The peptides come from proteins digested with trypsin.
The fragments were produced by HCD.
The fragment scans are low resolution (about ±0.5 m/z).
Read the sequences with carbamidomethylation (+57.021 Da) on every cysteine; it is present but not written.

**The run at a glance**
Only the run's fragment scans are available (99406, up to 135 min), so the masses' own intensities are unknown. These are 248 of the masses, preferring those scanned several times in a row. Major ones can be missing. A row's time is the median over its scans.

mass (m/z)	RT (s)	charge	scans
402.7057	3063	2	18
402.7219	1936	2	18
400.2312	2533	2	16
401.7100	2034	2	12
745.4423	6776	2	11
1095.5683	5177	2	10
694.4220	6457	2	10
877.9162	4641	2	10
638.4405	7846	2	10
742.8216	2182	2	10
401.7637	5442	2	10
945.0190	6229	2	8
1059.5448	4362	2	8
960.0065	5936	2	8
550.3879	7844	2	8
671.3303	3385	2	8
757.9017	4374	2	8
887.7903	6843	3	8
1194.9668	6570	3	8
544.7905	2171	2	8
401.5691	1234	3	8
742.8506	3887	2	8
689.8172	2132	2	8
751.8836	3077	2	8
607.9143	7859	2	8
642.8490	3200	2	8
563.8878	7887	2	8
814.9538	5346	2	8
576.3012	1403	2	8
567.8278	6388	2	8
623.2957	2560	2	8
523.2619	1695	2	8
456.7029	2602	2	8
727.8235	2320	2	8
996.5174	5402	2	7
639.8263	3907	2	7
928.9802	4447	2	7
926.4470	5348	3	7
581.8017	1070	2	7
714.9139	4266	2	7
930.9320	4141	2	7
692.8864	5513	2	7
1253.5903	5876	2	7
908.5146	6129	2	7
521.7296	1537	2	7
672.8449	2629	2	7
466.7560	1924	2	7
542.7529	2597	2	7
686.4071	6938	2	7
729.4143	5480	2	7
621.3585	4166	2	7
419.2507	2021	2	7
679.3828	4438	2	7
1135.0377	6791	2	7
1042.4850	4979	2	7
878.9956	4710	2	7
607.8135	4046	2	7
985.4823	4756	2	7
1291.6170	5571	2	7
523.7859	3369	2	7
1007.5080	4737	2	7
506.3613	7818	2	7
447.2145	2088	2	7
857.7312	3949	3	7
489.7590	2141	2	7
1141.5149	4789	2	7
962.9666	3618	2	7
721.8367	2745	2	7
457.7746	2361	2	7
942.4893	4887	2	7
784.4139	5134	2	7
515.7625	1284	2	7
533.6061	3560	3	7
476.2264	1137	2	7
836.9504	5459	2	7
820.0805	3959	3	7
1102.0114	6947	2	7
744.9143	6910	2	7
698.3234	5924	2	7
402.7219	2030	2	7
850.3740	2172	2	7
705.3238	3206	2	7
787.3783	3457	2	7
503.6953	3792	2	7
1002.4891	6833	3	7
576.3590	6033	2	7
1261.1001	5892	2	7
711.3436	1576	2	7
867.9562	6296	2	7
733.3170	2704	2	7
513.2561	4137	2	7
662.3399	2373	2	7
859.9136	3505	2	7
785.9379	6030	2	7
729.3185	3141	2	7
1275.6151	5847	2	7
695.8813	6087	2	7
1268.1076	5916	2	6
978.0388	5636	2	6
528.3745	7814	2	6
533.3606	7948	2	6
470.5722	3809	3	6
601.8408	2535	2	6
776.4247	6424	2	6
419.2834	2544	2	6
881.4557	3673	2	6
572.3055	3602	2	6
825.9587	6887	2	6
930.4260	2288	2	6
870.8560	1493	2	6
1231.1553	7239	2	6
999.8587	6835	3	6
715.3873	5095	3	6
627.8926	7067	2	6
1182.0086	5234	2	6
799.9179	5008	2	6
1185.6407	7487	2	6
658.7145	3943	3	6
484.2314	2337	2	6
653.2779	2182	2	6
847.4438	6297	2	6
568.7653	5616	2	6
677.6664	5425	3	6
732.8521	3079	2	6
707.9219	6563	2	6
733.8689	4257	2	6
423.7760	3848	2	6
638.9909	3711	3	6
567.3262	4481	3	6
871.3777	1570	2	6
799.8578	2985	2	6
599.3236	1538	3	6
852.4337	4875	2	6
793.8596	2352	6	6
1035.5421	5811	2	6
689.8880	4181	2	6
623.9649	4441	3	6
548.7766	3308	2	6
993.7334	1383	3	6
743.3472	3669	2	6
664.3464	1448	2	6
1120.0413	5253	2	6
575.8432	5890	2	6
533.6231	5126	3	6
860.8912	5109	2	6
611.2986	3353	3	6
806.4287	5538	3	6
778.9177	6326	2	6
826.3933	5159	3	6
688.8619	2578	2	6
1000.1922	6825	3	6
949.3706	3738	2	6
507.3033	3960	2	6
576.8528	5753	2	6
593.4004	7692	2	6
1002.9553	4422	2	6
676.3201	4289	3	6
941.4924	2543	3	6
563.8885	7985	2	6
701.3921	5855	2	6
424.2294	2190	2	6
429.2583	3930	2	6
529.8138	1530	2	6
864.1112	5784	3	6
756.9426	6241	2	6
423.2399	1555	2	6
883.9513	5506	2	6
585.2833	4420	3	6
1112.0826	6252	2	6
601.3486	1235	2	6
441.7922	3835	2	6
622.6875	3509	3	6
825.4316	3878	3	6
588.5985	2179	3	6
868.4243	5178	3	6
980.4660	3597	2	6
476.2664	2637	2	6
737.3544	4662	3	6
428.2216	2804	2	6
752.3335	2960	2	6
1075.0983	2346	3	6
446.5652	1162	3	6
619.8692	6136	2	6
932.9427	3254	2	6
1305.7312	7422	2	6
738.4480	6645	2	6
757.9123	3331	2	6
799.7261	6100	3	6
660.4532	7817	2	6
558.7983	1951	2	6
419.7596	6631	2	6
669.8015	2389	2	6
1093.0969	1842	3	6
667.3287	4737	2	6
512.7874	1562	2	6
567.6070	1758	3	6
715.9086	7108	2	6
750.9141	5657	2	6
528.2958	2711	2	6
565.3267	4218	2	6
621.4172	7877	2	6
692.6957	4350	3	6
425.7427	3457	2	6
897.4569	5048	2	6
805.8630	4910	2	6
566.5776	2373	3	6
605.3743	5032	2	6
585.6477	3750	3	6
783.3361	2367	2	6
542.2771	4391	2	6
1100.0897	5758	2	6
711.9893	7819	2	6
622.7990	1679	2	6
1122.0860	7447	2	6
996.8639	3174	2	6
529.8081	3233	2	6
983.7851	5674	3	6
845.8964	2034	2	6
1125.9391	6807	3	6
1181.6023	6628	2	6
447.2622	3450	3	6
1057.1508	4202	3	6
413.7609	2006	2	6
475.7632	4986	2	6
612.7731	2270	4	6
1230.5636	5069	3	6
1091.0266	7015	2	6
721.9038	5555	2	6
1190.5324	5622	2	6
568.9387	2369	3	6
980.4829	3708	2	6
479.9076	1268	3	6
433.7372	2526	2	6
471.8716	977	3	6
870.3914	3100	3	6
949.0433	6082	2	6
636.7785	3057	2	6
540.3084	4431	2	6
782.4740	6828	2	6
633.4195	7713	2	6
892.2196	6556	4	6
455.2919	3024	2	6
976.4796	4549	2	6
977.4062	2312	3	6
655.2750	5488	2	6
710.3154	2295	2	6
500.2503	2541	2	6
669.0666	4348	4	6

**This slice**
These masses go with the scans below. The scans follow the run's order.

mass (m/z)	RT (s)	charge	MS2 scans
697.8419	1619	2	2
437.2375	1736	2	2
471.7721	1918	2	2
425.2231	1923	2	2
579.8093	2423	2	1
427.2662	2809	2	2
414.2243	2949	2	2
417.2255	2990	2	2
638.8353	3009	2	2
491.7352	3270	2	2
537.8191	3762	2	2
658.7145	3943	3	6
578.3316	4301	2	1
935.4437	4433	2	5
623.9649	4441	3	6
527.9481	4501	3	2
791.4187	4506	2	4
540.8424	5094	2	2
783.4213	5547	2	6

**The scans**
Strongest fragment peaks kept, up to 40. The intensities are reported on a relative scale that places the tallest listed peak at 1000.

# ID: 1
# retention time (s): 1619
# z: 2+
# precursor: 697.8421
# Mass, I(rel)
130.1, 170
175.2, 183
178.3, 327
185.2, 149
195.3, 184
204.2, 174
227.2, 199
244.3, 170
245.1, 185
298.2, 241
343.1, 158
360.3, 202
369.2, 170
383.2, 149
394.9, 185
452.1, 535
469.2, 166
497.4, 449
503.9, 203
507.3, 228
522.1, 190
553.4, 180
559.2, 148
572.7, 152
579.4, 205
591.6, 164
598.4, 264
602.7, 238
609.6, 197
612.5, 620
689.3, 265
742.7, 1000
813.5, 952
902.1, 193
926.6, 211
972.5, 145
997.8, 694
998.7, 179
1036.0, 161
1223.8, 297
Candidate sequences:
#1 GNPEALASASHGAGR: 0.99
Fragment ions:
| m/z | ion |
|---|---|
| 175.2 | y1 |
| 360.3 | y4 |
| 497.4 | y5 |
| 742.7 | y8 |
| 813.5 | y9 |
| 926.6 | y10 |
| 997.8 | y11 |
| 1223.8 | y13 |
| 612.5 | y13++ |
| 469.2 | b5 |
| 689.3 | parent-H2O++ |
| 998.7 | y11 iso1 |

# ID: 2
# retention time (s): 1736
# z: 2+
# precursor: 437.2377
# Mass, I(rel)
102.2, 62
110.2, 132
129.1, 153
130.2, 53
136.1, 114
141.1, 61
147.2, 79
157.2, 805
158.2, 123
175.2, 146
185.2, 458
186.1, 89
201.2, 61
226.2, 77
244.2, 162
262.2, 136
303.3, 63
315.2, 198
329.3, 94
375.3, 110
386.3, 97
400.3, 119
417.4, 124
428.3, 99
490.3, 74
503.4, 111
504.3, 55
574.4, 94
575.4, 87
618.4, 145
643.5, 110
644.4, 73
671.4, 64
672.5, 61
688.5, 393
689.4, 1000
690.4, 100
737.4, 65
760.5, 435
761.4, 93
Candidate sequences:
#1 LADAADAVK: 0.99
Fragment ions:
| m/z | ion |
|---|---|
| 147.2 | y1 |
| 503.4 | y5 |
| 574.4 | y6 |
| 689.4 | y7 |
| 760.5 | y8 |
| 185.2 | b2 |
| 129.1 | y1-H2O |
| 671.4 | y7-H2O |
| 157.2 | a2 |
| 428.3 | parent-H2O++ |
| 690.4 | y7 iso1 |
| 761.4 | y8 iso1 |

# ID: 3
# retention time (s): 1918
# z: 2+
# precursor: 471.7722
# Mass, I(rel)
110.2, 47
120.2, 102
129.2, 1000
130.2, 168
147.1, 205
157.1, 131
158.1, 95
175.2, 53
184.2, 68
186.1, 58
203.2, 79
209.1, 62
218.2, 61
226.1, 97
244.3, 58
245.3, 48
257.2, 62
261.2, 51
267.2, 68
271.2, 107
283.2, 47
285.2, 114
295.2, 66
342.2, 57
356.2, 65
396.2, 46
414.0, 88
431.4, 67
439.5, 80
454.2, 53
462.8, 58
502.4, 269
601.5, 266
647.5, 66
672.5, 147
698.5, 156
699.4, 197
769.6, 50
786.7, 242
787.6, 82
Candidate sequences:
#1 GVNAVANAVK: 0.99
Fragment ions:
| m/z | ion |
|---|---|
| 147.1 | y1 |
| 431.4 | y4 |
| 502.4 | y5 |
| 601.5 | y6 |
| 672.5 | y7 |
| 786.7 | y8 |
| 157.1 | b2 |
| 271.2 | b3 |
| 342.2 | b4 |
| 129.2 | a2 |
| 462.8 | parent-H2O++ |
| 787.6 | y8 iso1 |

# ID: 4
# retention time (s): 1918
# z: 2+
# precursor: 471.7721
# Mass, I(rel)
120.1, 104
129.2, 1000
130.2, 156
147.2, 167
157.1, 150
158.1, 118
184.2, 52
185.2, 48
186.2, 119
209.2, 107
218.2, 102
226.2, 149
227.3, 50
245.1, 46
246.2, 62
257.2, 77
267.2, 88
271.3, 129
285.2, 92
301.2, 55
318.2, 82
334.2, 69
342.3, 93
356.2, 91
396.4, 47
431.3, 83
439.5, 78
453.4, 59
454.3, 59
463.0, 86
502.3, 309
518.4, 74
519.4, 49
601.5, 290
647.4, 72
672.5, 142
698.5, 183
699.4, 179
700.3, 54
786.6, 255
Same precursor as scan 3 and at about the same time. The peaks in common include scan 3's b3, b4, y1, y4, y5, y6, y7 and y8.
Candidate sequences:
#1 GVNAVANAVK: 0.99
Fragment ions:
| m/z | ion |
|---|---|
| 147.2 | y1 |
| 246.2 | y2 |
| 431.3 | y4 |
| 502.3 | y5 |
| 601.5 | y6 |
| 301.2 | y6++ |
| 672.5 | y7 |
| 786.6 | y8 |
| 157.1 | b2 |
| 271.3 | b3 |
| 342.3 | b4 |
| 129.2 | a2 |
| 463.0 | parent-H2O++ |

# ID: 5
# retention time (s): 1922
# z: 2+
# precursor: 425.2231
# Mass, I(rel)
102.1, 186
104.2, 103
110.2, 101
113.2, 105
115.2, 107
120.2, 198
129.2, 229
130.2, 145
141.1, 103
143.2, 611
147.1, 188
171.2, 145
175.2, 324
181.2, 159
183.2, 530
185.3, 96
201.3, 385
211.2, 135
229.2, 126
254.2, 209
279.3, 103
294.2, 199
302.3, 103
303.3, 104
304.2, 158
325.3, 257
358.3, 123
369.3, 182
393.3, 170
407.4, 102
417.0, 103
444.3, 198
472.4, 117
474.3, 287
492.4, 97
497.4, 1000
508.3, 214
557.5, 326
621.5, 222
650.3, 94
Candidate sequences:
#1 EVLDVM[Oxidation]K: 0.99
Fragment ions:
| m/z | ion |
|---|---|
| 147.1 | y1 |
| 294.2 | y2 |
| 393.3 | y3 |
| 508.3 | y4 |
| 621.5 | y5 |
| 229.2 | b2 |
| 129.2 | y1-H2O |
| 211.2 | b2-H2O |
| 102.1 | a1 |
| 201.3 | a2 |

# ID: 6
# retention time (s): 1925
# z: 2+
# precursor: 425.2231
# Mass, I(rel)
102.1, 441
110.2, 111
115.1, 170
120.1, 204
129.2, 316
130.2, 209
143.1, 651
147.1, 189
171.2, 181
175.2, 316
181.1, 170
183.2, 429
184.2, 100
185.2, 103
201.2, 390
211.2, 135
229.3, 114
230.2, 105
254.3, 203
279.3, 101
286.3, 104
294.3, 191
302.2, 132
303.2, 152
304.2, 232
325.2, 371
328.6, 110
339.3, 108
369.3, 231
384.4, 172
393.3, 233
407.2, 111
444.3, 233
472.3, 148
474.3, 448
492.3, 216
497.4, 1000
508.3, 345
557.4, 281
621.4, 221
The same precursor as scan 5 and at about the same time. The peaks in common include scan 5's b2, y1, y2, y3, y4 and y5.
Candidate sequences:
#1 EVLDVM[Oxidation]K: 0.99
Fragment ions:
| m/z | ion |
|---|---|
| 147.1 | y1 |
| 294.3 | y2 |
| 393.3 | y3 |
| 508.3 | y4 |
| 621.4 | y5 |
| 229.3 | b2 |
| 129.2 | y1-H2O |
| 211.2 | b2-H2O |
| 102.1 | a1 |
| 201.2 | a2 |

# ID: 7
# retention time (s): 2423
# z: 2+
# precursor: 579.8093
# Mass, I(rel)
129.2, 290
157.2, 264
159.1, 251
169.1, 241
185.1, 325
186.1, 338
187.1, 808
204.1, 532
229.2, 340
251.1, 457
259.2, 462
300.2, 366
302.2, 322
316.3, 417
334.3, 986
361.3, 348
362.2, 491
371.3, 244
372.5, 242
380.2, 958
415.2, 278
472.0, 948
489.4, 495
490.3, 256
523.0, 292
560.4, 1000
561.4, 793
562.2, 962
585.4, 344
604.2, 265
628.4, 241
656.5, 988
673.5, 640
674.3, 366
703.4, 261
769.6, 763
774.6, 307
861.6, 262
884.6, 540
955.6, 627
Candidate sequences:
#1 KQNTLALDANA: 0.99
Fragment ions:
| m/z | ion |
|---|---|
| 204.1 | y2 |
| 371.3 | b3 |
| 585.4 | b5 |
| 656.5 | b6 |
| 769.6 | b7 |
| 884.6 | b8 |
| 955.6 | b9 |
| 186.1 | y2-H2O |
| 229.2 | a2 |
| 628.4 | a6 |

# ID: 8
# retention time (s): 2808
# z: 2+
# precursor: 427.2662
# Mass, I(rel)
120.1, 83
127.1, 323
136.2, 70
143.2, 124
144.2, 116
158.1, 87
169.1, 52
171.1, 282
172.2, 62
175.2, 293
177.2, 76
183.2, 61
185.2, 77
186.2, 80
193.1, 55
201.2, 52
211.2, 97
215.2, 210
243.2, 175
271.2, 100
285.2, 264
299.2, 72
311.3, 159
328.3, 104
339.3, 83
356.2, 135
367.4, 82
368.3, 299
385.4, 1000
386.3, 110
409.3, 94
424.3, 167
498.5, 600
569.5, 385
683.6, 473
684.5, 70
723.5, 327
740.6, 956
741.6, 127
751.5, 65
Candidate sequences:
#1 LGNALPLR: 0.99
Fragment ions:
| m/z | ion |
|---|---|
| 175.2 | y1 |
| 385.4 | y3 |
| 498.5 | y4 |
| 569.5 | y5 |
| 683.6 | y6 |
| 740.6 | y7 |
| 171.1 | b2 |
| 285.2 | b3 |
| 356.2 | b4 |
| 271.2 | y2-NH3 |
| 367.4 | y3-H2O |
| 368.3 | y3-NH3 |
| 723.5 | y7-NH3 |
| 339.3 | b4-NH3 |
| 143.2 | a2 |
| 328.3 | a4 |
| 386.3 | y3 iso1 |
| 684.5 | y6 iso1 |
| 741.6 | y7 iso1 |

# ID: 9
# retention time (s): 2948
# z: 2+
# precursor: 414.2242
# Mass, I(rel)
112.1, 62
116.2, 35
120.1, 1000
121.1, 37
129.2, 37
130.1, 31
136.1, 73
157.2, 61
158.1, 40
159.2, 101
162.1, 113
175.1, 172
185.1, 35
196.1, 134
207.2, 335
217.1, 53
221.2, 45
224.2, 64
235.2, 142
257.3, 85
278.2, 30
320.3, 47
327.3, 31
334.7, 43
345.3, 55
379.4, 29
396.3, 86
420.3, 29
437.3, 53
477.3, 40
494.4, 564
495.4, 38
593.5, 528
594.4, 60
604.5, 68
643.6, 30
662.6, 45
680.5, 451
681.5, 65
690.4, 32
Candidate sequences:
#1 FSVGYVR: 0.99
Fragment ions:
| m/z | ion |
|---|---|
| 175.1 | y1 |
| 437.3 | y3 |
| 494.4 | y4 |
| 593.5 | y5 |
| 680.5 | y6 |
| 235.2 | b2 |
| 157.2 | y1-H2O |
| 257.3 | y2-NH3 |
| 420.3 | y3-NH3 |
| 477.3 | y4-NH3 |
| 217.1 | b2-H2O |
| 207.2 | a2 |
| 136.1 | Imm-Y |
| 495.4 | y4 iso1 |
| 594.4 | y5 iso1 |
| 681.5 | y6 iso1 |

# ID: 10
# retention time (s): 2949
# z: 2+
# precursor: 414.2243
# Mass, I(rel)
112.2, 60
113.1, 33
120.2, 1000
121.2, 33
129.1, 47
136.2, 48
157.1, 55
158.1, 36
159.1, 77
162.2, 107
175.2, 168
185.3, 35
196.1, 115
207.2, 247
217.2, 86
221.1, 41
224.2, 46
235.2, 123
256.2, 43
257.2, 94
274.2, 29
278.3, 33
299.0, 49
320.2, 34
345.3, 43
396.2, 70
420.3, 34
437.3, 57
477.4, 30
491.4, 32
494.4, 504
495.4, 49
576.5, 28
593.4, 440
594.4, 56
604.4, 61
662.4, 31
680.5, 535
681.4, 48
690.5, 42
Same precursor as scan 9 and at about the same time. The peaks in common include that scan's b2, y1, y3, y4, y5 and y6.
Candidate sequences:
#1 FSVGYVR: 0.99
Fragment ions:
| m/z | ion |
|---|---|
| 175.2 | y1 |
| 274.2 | y2 |
| 437.3 | y3 |
| 494.4 | y4 |
| 593.4 | y5 |
| 680.5 | y6 |
| 235.2 | b2 |
| 256.2 | y2-H2O |
| 257.2 | y2-NH3 |
| 420.3 | y3-NH3 |
| 477.4 | y4-NH3 |
| 576.5 | y5-NH3 |
| 662.4 | y6-H2O |
| 217.2 | b2-H2O |
| 207.2 | a2 |
| 136.2 | Imm-Y |
| 495.4 | y4 iso1 |
| 594.4 | y5 iso1 |
| 681.4 | y6 iso1 |

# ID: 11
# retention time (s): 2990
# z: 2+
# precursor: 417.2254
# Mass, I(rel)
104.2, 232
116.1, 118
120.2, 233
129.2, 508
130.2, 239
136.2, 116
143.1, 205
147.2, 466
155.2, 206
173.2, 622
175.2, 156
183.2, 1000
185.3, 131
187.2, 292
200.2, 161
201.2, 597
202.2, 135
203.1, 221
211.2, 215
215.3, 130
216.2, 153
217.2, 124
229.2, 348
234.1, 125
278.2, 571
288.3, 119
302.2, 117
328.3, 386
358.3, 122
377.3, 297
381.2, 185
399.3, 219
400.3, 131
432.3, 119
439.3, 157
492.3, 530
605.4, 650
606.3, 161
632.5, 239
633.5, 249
Against scan 5, the neutral mass is about 16.00 Da lighter. Recurring here: scan 5's b2 and y1. Moved by the same mass: that scan's y2 to 278.2, y3 to 377.3, y4 to 492.3, y5 to 605.4.
Candidate sequences:
#1 EVLDVMK: 0.99
Fragment ions:
| m/z | ion |
|---|---|
| 147.2 | y1 |
| 278.2 | y2 |
| 377.3 | y3 |
| 492.3 | y4 |
| 605.4 | y5 |
| 229.2 | b2 |
| 129.2 | y1-H2O |
| 211.2 | b2-H2O |
| 439.3 | b4-H2O |
| 201.2 | a2 |
| 104.2 | Imm-M |
| 606.3 | y5 iso1 |

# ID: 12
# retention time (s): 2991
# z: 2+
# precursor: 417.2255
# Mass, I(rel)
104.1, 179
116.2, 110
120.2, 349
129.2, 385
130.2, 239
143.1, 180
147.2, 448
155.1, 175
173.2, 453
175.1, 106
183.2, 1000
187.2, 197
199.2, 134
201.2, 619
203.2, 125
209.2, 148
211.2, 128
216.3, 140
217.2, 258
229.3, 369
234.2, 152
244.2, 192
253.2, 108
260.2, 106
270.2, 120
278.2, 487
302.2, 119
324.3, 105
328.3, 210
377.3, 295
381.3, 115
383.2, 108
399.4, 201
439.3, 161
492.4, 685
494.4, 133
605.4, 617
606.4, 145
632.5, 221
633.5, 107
The same precursor as scan 11 and at about the same time. Recurring here: scan 11's b2, y1, y2, y3, y4 and y5.
Candidate sequences:
#1 EVLDVMK: 0.99
Fragment ions:
| m/z | ion |
|---|---|
| 147.2 | y1 |
| 278.2 | y2 |
| 377.3 | y3 |
| 492.4 | y4 |
| 605.4 | y5 |
| 229.3 | b2 |
| 129.2 | y1-H2O |
| 260.2 | y2-H2O |
| 211.2 | b2-H2O |
| 324.3 | b3-H2O |
| 439.3 | b4-H2O |
| 201.2 | a2 |
| 104.1 | Imm-M |
| 606.4 | y5 iso1 |

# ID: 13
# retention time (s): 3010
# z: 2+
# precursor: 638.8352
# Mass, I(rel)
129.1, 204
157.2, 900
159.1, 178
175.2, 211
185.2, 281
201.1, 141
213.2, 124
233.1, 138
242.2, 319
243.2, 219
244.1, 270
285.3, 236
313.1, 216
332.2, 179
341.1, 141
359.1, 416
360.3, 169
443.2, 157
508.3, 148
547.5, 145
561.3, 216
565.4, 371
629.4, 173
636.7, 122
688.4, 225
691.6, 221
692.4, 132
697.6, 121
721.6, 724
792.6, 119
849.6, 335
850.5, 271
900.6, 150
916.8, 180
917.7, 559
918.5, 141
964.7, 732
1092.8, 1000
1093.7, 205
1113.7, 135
Candidate sequences:
#1 AIGADGAGVYQVR: 0.99
Fragment ions:
| m/z | ion |
|---|---|
| 175.2 | y1 |
| 565.4 | y4 |
| 721.6 | y6 |
| 792.6 | y7 |
| 849.6 | y8 |
| 964.7 | y9 |
| 1092.8 | y11 |
| 185.2 | b2 |
| 242.2 | b3 |
| 313.1 | b4 |
| 157.2 | a2 |
| 285.3 | a4 |
| 1093.7 | y11 iso1 |

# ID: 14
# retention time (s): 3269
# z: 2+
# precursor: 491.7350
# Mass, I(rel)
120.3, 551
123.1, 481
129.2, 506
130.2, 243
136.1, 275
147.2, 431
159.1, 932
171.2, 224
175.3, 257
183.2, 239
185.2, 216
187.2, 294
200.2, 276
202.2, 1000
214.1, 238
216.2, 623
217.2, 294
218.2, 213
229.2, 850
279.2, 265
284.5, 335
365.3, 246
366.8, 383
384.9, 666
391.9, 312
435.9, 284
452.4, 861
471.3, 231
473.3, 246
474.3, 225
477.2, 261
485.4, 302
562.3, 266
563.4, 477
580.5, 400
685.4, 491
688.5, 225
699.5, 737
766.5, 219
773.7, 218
Candidate sequences:
#1 ESWQSFAK: 0.99
Fragment ions:
| m/z | ion |
|---|---|
| 147.2 | y1 |
| 365.3 | y3 |
| 452.4 | y4 |
| 580.5 | y5 |
| 766.5 | y6 |
| 129.2 | y1-H2O |
| 200.2 | y2-H2O or b2-NH3 |
| 120.3 | Imm-F |
| 159.1 | Imm-W |

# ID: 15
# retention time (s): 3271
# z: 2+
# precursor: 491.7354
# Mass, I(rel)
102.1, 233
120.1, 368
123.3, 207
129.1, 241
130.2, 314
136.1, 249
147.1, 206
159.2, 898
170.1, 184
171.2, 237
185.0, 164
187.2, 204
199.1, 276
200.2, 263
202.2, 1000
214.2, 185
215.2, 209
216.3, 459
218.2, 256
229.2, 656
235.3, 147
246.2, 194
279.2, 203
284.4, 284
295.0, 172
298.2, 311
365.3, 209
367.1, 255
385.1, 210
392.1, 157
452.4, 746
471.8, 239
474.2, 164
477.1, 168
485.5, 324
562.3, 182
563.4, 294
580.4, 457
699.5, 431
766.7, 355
The same precursor as scan 14 and at about the same time. Shared peaks include scan 14's y1, y3, y4, y5 and y6.
Candidate sequences:
#1 ESWQSFAK: 0.99
Fragment ions:
| m/z | ion |
|---|---|
| 147.1 | y1 |
| 218.2 | y2 |
| 365.3 | y3 |
| 452.4 | y4 |
| 580.4 | y5 |
| 766.7 | y6 |
| 129.1 | y1-H2O |
| 562.3 | y5-H2O |
| 563.4 | y5-NH3 |
| 199.1 | b2-H2O |
| 385.1 | b3-H2O |
| 102.1 | a1 |
| 120.1 | Imm-F |
| 159.2 | Imm-W |

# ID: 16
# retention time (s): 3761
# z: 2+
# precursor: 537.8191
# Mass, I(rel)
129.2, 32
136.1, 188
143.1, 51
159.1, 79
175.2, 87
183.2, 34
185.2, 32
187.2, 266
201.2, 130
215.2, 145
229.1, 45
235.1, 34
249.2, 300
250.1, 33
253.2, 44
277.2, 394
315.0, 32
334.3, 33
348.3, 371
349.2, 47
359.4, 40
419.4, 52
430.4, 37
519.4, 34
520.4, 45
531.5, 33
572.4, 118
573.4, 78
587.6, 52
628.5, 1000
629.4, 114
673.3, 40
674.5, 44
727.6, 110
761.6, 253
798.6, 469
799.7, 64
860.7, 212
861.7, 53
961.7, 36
Candidate sequences:
#1 LYAVPTAALR: 0.99
Fragment ions:
| m/z | ion |
|---|---|
| 175.2 | y1 |
| 359.4 | y3 |
| 430.4 | y4 |
| 531.5 | y5 |
| 628.5 | y6 |
| 727.6 | y7 |
| 798.6 | y8 |
| 961.7 | y9 |
| 277.2 | b2 |
| 348.3 | b3 |
| 249.2 | a2 |
| 419.4 | a4 |
| 136.1 | Imm-Y |
| 629.4 | y6 iso1 |
| 799.7 | y8 iso1 |

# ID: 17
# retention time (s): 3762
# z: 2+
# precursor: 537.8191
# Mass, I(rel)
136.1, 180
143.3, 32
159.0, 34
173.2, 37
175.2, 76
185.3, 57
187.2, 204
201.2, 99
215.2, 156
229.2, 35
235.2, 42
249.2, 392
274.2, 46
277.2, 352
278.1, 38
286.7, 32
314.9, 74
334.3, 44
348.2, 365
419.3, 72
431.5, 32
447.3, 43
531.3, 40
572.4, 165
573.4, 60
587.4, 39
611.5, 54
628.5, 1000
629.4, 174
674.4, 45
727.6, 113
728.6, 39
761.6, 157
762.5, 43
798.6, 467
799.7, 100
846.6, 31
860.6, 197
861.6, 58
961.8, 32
Same precursor as scan 16 and at about the same time. The peaks in common include that scan's b2, b3, y1, y5, y6, y7, y8 and y9.
Candidate sequences:
#1 LYAVPTAALR: 0.99
Fragment ions:
| m/z | ion |
|---|---|
| 175.2 | y1 |
| 531.3 | y5 |
| 628.5 | y6 |
| 314.9 | y6++ |
| 727.6 | y7 |
| 798.6 | y8 |
| 961.8 | y9 |
| 277.2 | b2 |
| 348.2 | b3 |
| 447.3 | b4 |
| 611.5 | y6-NH3 |
| 249.2 | a2 |
| 419.3 | a4 |
| 136.1 | Imm-Y |
| 629.4 | y6 iso1 |
| 728.6 | y7 iso1 |
| 799.7 | y8 iso1 |

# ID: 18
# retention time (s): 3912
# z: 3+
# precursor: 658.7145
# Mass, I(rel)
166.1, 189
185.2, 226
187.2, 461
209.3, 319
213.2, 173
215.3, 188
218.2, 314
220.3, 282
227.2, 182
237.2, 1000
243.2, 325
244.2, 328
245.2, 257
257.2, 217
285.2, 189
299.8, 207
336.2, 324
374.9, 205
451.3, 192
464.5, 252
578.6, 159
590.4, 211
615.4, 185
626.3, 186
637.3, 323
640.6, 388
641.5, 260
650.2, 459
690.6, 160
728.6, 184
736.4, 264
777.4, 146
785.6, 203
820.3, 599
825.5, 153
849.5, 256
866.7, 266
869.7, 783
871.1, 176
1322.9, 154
Candidate sequences:
#1 VHVALSYRPPAGPLGAAVAK: 0.60
Fragment ions:
| m/z | ion |
|---|---|
| 218.2 | y2 |
| 820.3 | y17++ |
| 869.7 | y18++ |
| 237.2 | b2 |
| 336.2 | b3 |
| 209.3 | a2 |

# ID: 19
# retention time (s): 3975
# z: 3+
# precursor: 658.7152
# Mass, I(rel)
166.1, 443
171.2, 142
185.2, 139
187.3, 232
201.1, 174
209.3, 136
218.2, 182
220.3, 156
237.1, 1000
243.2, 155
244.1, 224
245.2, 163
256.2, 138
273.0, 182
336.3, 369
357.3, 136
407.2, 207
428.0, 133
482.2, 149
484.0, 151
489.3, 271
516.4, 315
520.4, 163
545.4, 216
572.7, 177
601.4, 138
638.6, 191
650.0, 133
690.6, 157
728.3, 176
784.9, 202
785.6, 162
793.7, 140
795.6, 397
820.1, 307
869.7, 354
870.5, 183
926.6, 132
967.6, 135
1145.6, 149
Candidate sequences:
#1 VHVALSYRPPAGPLGAAVAK: 0.90
Fragment ions:
| m/z | ion |
|---|---|
| 218.2 | y2 |
| 516.4 | y6 |
| 428.0 | y10++ |
| 728.3 | y15++ |
| 820.1 | y17++ |
| 869.7 | y18++ |
| 237.1 | b2 |
| 336.3 | b3 |
| 407.2 | b4 |
| 520.4 | b5 |
| 926.6 | b8 |
| 201.1 | y2-NH3 |
| 209.3 | a2 |
| 784.9 | y16++ or b16-H2O++ |

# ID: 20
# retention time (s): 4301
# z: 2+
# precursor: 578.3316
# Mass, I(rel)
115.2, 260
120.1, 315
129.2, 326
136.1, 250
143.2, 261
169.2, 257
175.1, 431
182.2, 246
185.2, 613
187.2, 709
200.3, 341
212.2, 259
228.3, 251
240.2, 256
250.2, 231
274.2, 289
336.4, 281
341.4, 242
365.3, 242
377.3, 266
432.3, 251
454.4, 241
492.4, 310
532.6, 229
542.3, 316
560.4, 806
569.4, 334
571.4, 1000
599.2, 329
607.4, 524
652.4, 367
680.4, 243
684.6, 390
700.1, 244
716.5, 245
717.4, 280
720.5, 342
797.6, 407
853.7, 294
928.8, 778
Candidate sequences:
#1 QVMIIPIADR: 0.90
Fragment ions:
| m/z | ion |
|---|---|
| 175.1 | y1 |
| 571.4 | y5 |
| 684.6 | y6 |
| 797.6 | y7 |
| 928.8 | y8 |
| 228.3 | b2 |
| 341.4 | b3-H2O |
| 454.4 | b4-H2O |
| 200.3 | a2 |
| 569.4 | parent-H2O++ |

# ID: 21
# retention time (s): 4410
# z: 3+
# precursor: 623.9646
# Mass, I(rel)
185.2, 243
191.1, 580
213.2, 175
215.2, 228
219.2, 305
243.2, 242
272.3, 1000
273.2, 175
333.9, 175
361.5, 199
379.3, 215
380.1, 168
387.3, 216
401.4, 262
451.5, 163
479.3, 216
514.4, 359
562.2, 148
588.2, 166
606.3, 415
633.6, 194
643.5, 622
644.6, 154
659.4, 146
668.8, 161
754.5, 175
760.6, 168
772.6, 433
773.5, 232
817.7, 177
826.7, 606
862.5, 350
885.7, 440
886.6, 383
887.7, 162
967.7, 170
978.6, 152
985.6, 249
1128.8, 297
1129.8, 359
Candidate sequences:
#1 FACPEHGSVLEELEPR: 0.99
Fragment ions:
| m/z | ion |
|---|---|
| 272.3 | y2 |
| 401.4 | y3 |
| 514.4 | y4 |
| 643.5 | y5 |
| 772.6 | y6 |
| 885.7 | y7 |
| 1128.8 | y10 |
| 633.6 | y11++ |
| 826.7 | y14++ |
| 219.2 | b2 |
| 379.3 | b3 |
| 985.6 | b9 |
| 754.5 | y6-H2O |
| 967.7 | y8-NH3 |
| 817.7 | y14-H2O++ |
| 191.1 | a2 |
| 644.6 | y5 iso1 |
| 773.5 | y6 iso1 |

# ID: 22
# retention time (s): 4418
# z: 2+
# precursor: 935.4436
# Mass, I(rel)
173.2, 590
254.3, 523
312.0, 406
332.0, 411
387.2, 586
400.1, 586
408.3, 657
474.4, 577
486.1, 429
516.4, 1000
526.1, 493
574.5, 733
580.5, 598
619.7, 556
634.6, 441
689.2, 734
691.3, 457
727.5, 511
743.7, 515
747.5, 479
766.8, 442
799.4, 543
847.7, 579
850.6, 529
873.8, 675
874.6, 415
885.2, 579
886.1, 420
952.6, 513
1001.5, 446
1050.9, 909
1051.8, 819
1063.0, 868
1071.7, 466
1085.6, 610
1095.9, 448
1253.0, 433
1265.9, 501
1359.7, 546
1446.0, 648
Candidate sequences:
#1 FACPEHGSVLEELEPR: 0.90
Fragment ions:
| m/z | ion |
|---|---|
| 885.2 | y7 |
| 1071.7 | y9 |
| 1265.9 | y11 |
| 799.4 | b7 |
| 886.1 | y7 iso1 |

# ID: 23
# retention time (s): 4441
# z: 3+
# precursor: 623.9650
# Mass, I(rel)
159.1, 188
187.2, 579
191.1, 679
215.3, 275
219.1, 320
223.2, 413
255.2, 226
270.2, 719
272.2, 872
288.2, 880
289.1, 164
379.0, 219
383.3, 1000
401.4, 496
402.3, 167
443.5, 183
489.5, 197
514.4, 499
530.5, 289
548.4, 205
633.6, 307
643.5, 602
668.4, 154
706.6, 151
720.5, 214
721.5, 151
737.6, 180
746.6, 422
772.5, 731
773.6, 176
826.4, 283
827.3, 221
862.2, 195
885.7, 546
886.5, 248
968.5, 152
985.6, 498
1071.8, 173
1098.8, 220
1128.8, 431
The same precursor as scan 21. Recurring here: scan 21's y3, y4, y5, y6, y7, y10, y11++ and y14++.
Candidate sequences:
#1 FACPEHGSVLEELEPR: 0.99
Fragment ions:
| m/z | ion |
|---|---|
| 272.2 | y2 |
| 401.4 | y3 |
| 514.4 | y4 |
| 643.5 | y5 |
| 772.5 | y6 |
| 885.7 | y7 |
| 443.5 | y7++ |
| 1071.8 | y9 |
| 1128.8 | y10 |
| 633.6 | y11++ |
| 746.6 | y13++ |
| 826.4 | y14++ |
| 862.2 | y15++ |
| 985.6 | b9 |
| 1098.8 | b10 |
| 737.6 | y13-H2O++ |
| 191.1 | a2 |
| 402.3 | y3 iso1 |
| 773.6 | y6 iso1 |

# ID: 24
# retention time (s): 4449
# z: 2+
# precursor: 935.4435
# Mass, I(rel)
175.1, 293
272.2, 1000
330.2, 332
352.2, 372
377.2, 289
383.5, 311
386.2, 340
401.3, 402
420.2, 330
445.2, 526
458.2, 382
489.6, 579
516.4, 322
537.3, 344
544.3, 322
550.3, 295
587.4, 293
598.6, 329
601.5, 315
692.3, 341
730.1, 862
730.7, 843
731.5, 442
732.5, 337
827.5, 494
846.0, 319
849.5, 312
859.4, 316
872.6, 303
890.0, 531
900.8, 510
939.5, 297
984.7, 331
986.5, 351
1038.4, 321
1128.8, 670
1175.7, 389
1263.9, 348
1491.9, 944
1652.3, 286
Same neutral mass as scan 21, at another charge. Shared peaks include scan 21's y2, y3 and y10.
Candidate sequences:
#1 FACPEHGSVLEELEPR: 0.90
Fragment ions:
| m/z | ion |
|---|---|
| 175.1 | y1 |
| 272.2 | y2 |
| 401.3 | y3 |
| 984.7 | y8 |
| 1128.8 | y10 |
| 1491.9 | y13 |
| 587.4 | b5-H2O |

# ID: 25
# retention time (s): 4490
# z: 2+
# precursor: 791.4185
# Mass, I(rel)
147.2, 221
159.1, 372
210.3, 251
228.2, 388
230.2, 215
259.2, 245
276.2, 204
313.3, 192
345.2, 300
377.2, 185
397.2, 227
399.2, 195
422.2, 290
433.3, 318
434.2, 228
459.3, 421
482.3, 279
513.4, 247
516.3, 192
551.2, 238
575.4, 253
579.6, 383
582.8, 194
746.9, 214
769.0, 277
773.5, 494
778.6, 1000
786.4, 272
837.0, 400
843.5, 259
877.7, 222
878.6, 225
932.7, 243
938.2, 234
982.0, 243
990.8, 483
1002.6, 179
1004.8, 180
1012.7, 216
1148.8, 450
Candidate sequences:
#1 SAAGM[Oxidation]GTLVLNQLYK: 0.99
Fragment ions:
| m/z | ion |
|---|---|
| 147.2 | y1 |
| 551.2 | y4 |
| 778.6 | y6 |
| 877.7 | y7 |
| 990.8 | y8 |
| 1148.8 | y10 |
| 159.1 | b2 |
| 230.2 | b3 |
| 786.4 | b9-H2O |
| 259.2 | a4 |

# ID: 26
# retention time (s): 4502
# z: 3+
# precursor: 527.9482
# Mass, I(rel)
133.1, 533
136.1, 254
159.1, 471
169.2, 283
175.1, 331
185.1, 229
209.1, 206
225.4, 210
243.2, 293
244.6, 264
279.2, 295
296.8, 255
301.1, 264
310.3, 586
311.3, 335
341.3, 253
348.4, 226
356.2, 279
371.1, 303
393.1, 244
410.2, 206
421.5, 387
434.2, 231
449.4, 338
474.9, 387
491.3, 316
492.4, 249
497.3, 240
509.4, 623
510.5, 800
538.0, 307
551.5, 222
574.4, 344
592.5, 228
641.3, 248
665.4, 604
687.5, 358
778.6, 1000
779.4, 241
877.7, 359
Same neutral mass as scan 25, in a different charge state and at about the same time. The peaks in common include that scan's b2, y4, y6 and y7.
Candidate sequences:
#1 SAAGM[Oxidation]GTLVLNQLYK: 0.99
Fragment ions:
| m/z | ion |
|---|---|
| 310.3 | y2 |
| 551.5 | y4 |
| 665.4 | y5 |
| 778.6 | y6 |
| 877.7 | y7 |
| 159.1 | b2 |
| 434.2 | b5 |
| 491.3 | b6 |
| 296.8 | b7++ |
| 136.1 | Imm-Y |
| 779.4 | y6 iso1 |

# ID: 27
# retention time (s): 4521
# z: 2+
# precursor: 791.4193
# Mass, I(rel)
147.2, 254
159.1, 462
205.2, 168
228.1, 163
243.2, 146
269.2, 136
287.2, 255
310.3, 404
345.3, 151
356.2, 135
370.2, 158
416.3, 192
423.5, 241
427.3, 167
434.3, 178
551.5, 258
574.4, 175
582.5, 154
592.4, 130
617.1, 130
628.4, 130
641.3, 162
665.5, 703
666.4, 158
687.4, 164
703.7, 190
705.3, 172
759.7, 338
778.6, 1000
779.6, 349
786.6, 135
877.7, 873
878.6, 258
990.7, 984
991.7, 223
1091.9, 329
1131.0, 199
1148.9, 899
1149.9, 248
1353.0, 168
The same neutral mass as scan 26, at another charge and at about the same time. The peaks in common include that scan's b2, b5, y2, y4, y5, y6 and y7.
Candidate sequences:
#1 SAAGM[Oxidation]GTLVLNQLYK: 0.99
Fragment ions:
| m/z | ion |
|---|---|
| 147.2 | y1 |
| 310.3 | y2 |
| 423.5 | y3 |
| 551.5 | y4 |
| 665.5 | y5 |
| 778.6 | y6 |
| 877.7 | y7 |
| 990.7 | y8 |
| 1091.9 | y9 |
| 1148.9 | y10 |
| 1353.0 | y12 |
| 159.1 | b2 |
| 287.2 | b4 |
| 434.3 | b5 |
| 592.4 | b7 |
| 705.3 | b8 |
| 703.7 | y13-H2O++ |
| 269.2 | b4-H2O |
| 416.3 | b5-H2O |
| 574.4 | b7-H2O |
| 687.4 | b8-H2O |
| 786.6 | b9-H2O |
| 666.4 | y5 iso1 |
| 779.6 | y6 iso1 |
| 878.6 | y7 iso1 |
| 991.7 | y8 iso1 |
| 1149.9 | y10 iso1 |

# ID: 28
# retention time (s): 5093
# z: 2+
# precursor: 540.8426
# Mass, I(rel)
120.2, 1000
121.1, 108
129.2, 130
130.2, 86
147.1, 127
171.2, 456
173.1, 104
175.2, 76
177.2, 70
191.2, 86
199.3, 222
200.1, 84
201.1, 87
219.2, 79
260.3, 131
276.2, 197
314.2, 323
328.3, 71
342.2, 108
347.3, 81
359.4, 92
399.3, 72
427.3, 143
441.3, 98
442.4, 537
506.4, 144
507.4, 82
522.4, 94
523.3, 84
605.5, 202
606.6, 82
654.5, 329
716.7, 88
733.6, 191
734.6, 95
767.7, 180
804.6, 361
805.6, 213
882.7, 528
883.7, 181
Candidate sequences:
#1 VVDLLVPIGR: 0.99
Fragment ions:
| m/z | ion |
|---|---|
| 175.2 | y1 |
| 442.4 | y4 |
| 654.5 | y6 |
| 767.7 | y7 |
| 882.7 | y8 |
| 199.3 | b2 |
| 314.2 | b3 |
| 427.3 | b4 |
| 328.3 | y3-NH3 |
| 522.4 | b5-H2O |
| 171.2 | a2 |
| 399.3 | a4 |
| 883.7 | y8 iso1 |

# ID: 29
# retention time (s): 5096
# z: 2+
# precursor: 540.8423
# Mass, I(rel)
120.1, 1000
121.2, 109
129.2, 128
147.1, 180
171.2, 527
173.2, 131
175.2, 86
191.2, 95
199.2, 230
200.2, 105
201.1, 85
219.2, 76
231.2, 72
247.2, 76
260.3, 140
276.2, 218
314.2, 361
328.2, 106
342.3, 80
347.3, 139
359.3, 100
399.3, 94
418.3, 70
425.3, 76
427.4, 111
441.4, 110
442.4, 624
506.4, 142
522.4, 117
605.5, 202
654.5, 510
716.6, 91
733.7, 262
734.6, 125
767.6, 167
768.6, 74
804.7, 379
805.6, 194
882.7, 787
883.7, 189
The same precursor as scan 28 and at about the same time. Shared peaks include scan 28's b2, b3, b4, y1, y4, y6, y7 and y8.
Candidate sequences:
#1 VVDLLVPIGR: 0.99
Fragment ions:
| m/z | ion |
|---|---|
| 175.2 | y1 |
| 442.4 | y4 |
| 654.5 | y6 |
| 767.6 | y7 |
| 882.7 | y8 |
| 199.2 | b2 |
| 314.2 | b3 |
| 427.4 | b4 |
| 328.2 | y3-NH3 |
| 425.3 | y4-NH3 |
| 522.4 | b5-H2O |
| 171.2 | a2 |
| 399.3 | a4 |
| 768.6 | y7 iso1 |
| 883.7 | y8 iso1 |

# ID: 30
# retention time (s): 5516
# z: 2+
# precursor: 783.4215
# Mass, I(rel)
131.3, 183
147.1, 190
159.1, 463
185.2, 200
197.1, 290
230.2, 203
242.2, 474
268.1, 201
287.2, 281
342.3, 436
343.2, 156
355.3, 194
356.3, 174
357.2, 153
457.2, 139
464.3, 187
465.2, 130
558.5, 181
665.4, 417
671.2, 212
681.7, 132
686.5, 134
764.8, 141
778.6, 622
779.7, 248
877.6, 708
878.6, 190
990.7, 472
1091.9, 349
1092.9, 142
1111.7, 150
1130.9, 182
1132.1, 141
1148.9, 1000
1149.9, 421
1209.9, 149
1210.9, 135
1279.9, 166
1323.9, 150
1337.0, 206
Relative to scan 25, the neutral mass is about 15.99 Da lighter. The peaks in common include scan 25's b2, b3, y1, y6, y7, y8 and y10.
Candidate sequences:
#1 SAAGMGTLVLNQLYK: 0.99
Fragment ions:
| m/z | ion |
|---|---|
| 147.1 | y1 |
| 665.4 | y5 |
| 778.6 | y6 |
| 877.6 | y7 |
| 990.7 | y8 |
| 1091.9 | y9 |
| 1148.9 | y10 |
| 1279.9 | y11 |
| 1337.0 | y12 |
| 159.1 | b2 |
| 230.2 | b3 |
| 287.2 | b4 |
| 1130.9 | y10-H2O |
| 457.2 | b6-H2O |
| 558.5 | b7-H2O |
| 131.3 | a2 |
| 779.7 | y6 iso1 |
| 878.6 | y7 iso1 |
| 1092.9 | y9 iso1 |
| 1149.9 | y10 iso1 |

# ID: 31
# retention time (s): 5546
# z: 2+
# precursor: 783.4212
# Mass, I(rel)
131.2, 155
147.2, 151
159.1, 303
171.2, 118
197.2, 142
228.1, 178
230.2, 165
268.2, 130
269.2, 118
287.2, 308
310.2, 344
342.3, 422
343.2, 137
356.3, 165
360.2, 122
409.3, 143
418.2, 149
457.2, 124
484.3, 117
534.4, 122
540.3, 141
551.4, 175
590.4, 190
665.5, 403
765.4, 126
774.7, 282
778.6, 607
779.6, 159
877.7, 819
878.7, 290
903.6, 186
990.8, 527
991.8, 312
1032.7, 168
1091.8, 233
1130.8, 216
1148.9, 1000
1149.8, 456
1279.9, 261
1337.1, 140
Same precursor as scan 30. Recurring here: that scan's y5, y6, y7, y8, y9, y10, y11 and y12.
Candidate sequences:
#1 SAAGMGTLVLNQLYK: 0.99
Fragment ions:
| m/z | ion |
|---|---|
| 147.2 | y1 |
| 310.2 | y2 |
| 551.4 | y4 |
| 665.5 | y5 |
| 778.6 | y6 |
| 877.7 | y7 |
| 990.8 | y8 |
| 1091.8 | y9 |
| 1148.9 | y10 |
| 1279.9 | y11 |
| 1337.1 | y12 |
| 159.1 | b2 |
| 230.2 | b3 |
| 287.2 | b4 |
| 418.2 | b5 |
| 534.4 | y4-NH3 |
| 1130.8 | y10-H2O |
| 457.2 | b6-H2O |
| 131.2 | a2 |
| 774.7 | parent-H2O++ |
| 779.6 | y6 iso1 |
| 878.7 | y7 iso1 |
| 991.8 | y8 iso1 |
| 1149.8 | y10 iso1 |

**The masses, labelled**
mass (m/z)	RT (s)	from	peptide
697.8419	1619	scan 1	GNPEALASASHGAGR
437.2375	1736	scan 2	LADAADAVK
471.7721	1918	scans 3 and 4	GVNAVANAVK
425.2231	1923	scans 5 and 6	EVLDVM[Oxidation]K
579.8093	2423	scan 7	KQNTLALDANA
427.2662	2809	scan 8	LGNALPLR
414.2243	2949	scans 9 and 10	FSVGYVR
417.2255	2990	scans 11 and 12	EVLDVMK
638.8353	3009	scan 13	AIGADGAGVYQVR
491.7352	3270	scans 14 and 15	ESWQSFAK
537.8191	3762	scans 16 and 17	LYAVPTAALR
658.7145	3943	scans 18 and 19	VHVALSYRPPAGPLGAAVAK
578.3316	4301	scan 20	QVMIIPIADR
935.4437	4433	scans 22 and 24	FACPEHGSVLEELEPR
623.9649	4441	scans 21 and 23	FACPEHGSVLEELEPR
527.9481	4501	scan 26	SAAGM[Oxidation]GTLVLNQLYK
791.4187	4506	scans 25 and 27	SAAGM[Oxidation]GTLVLNQLYK
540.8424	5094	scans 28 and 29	VVDLLVPIGR
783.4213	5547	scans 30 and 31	SAAGMGTLVLNQLYK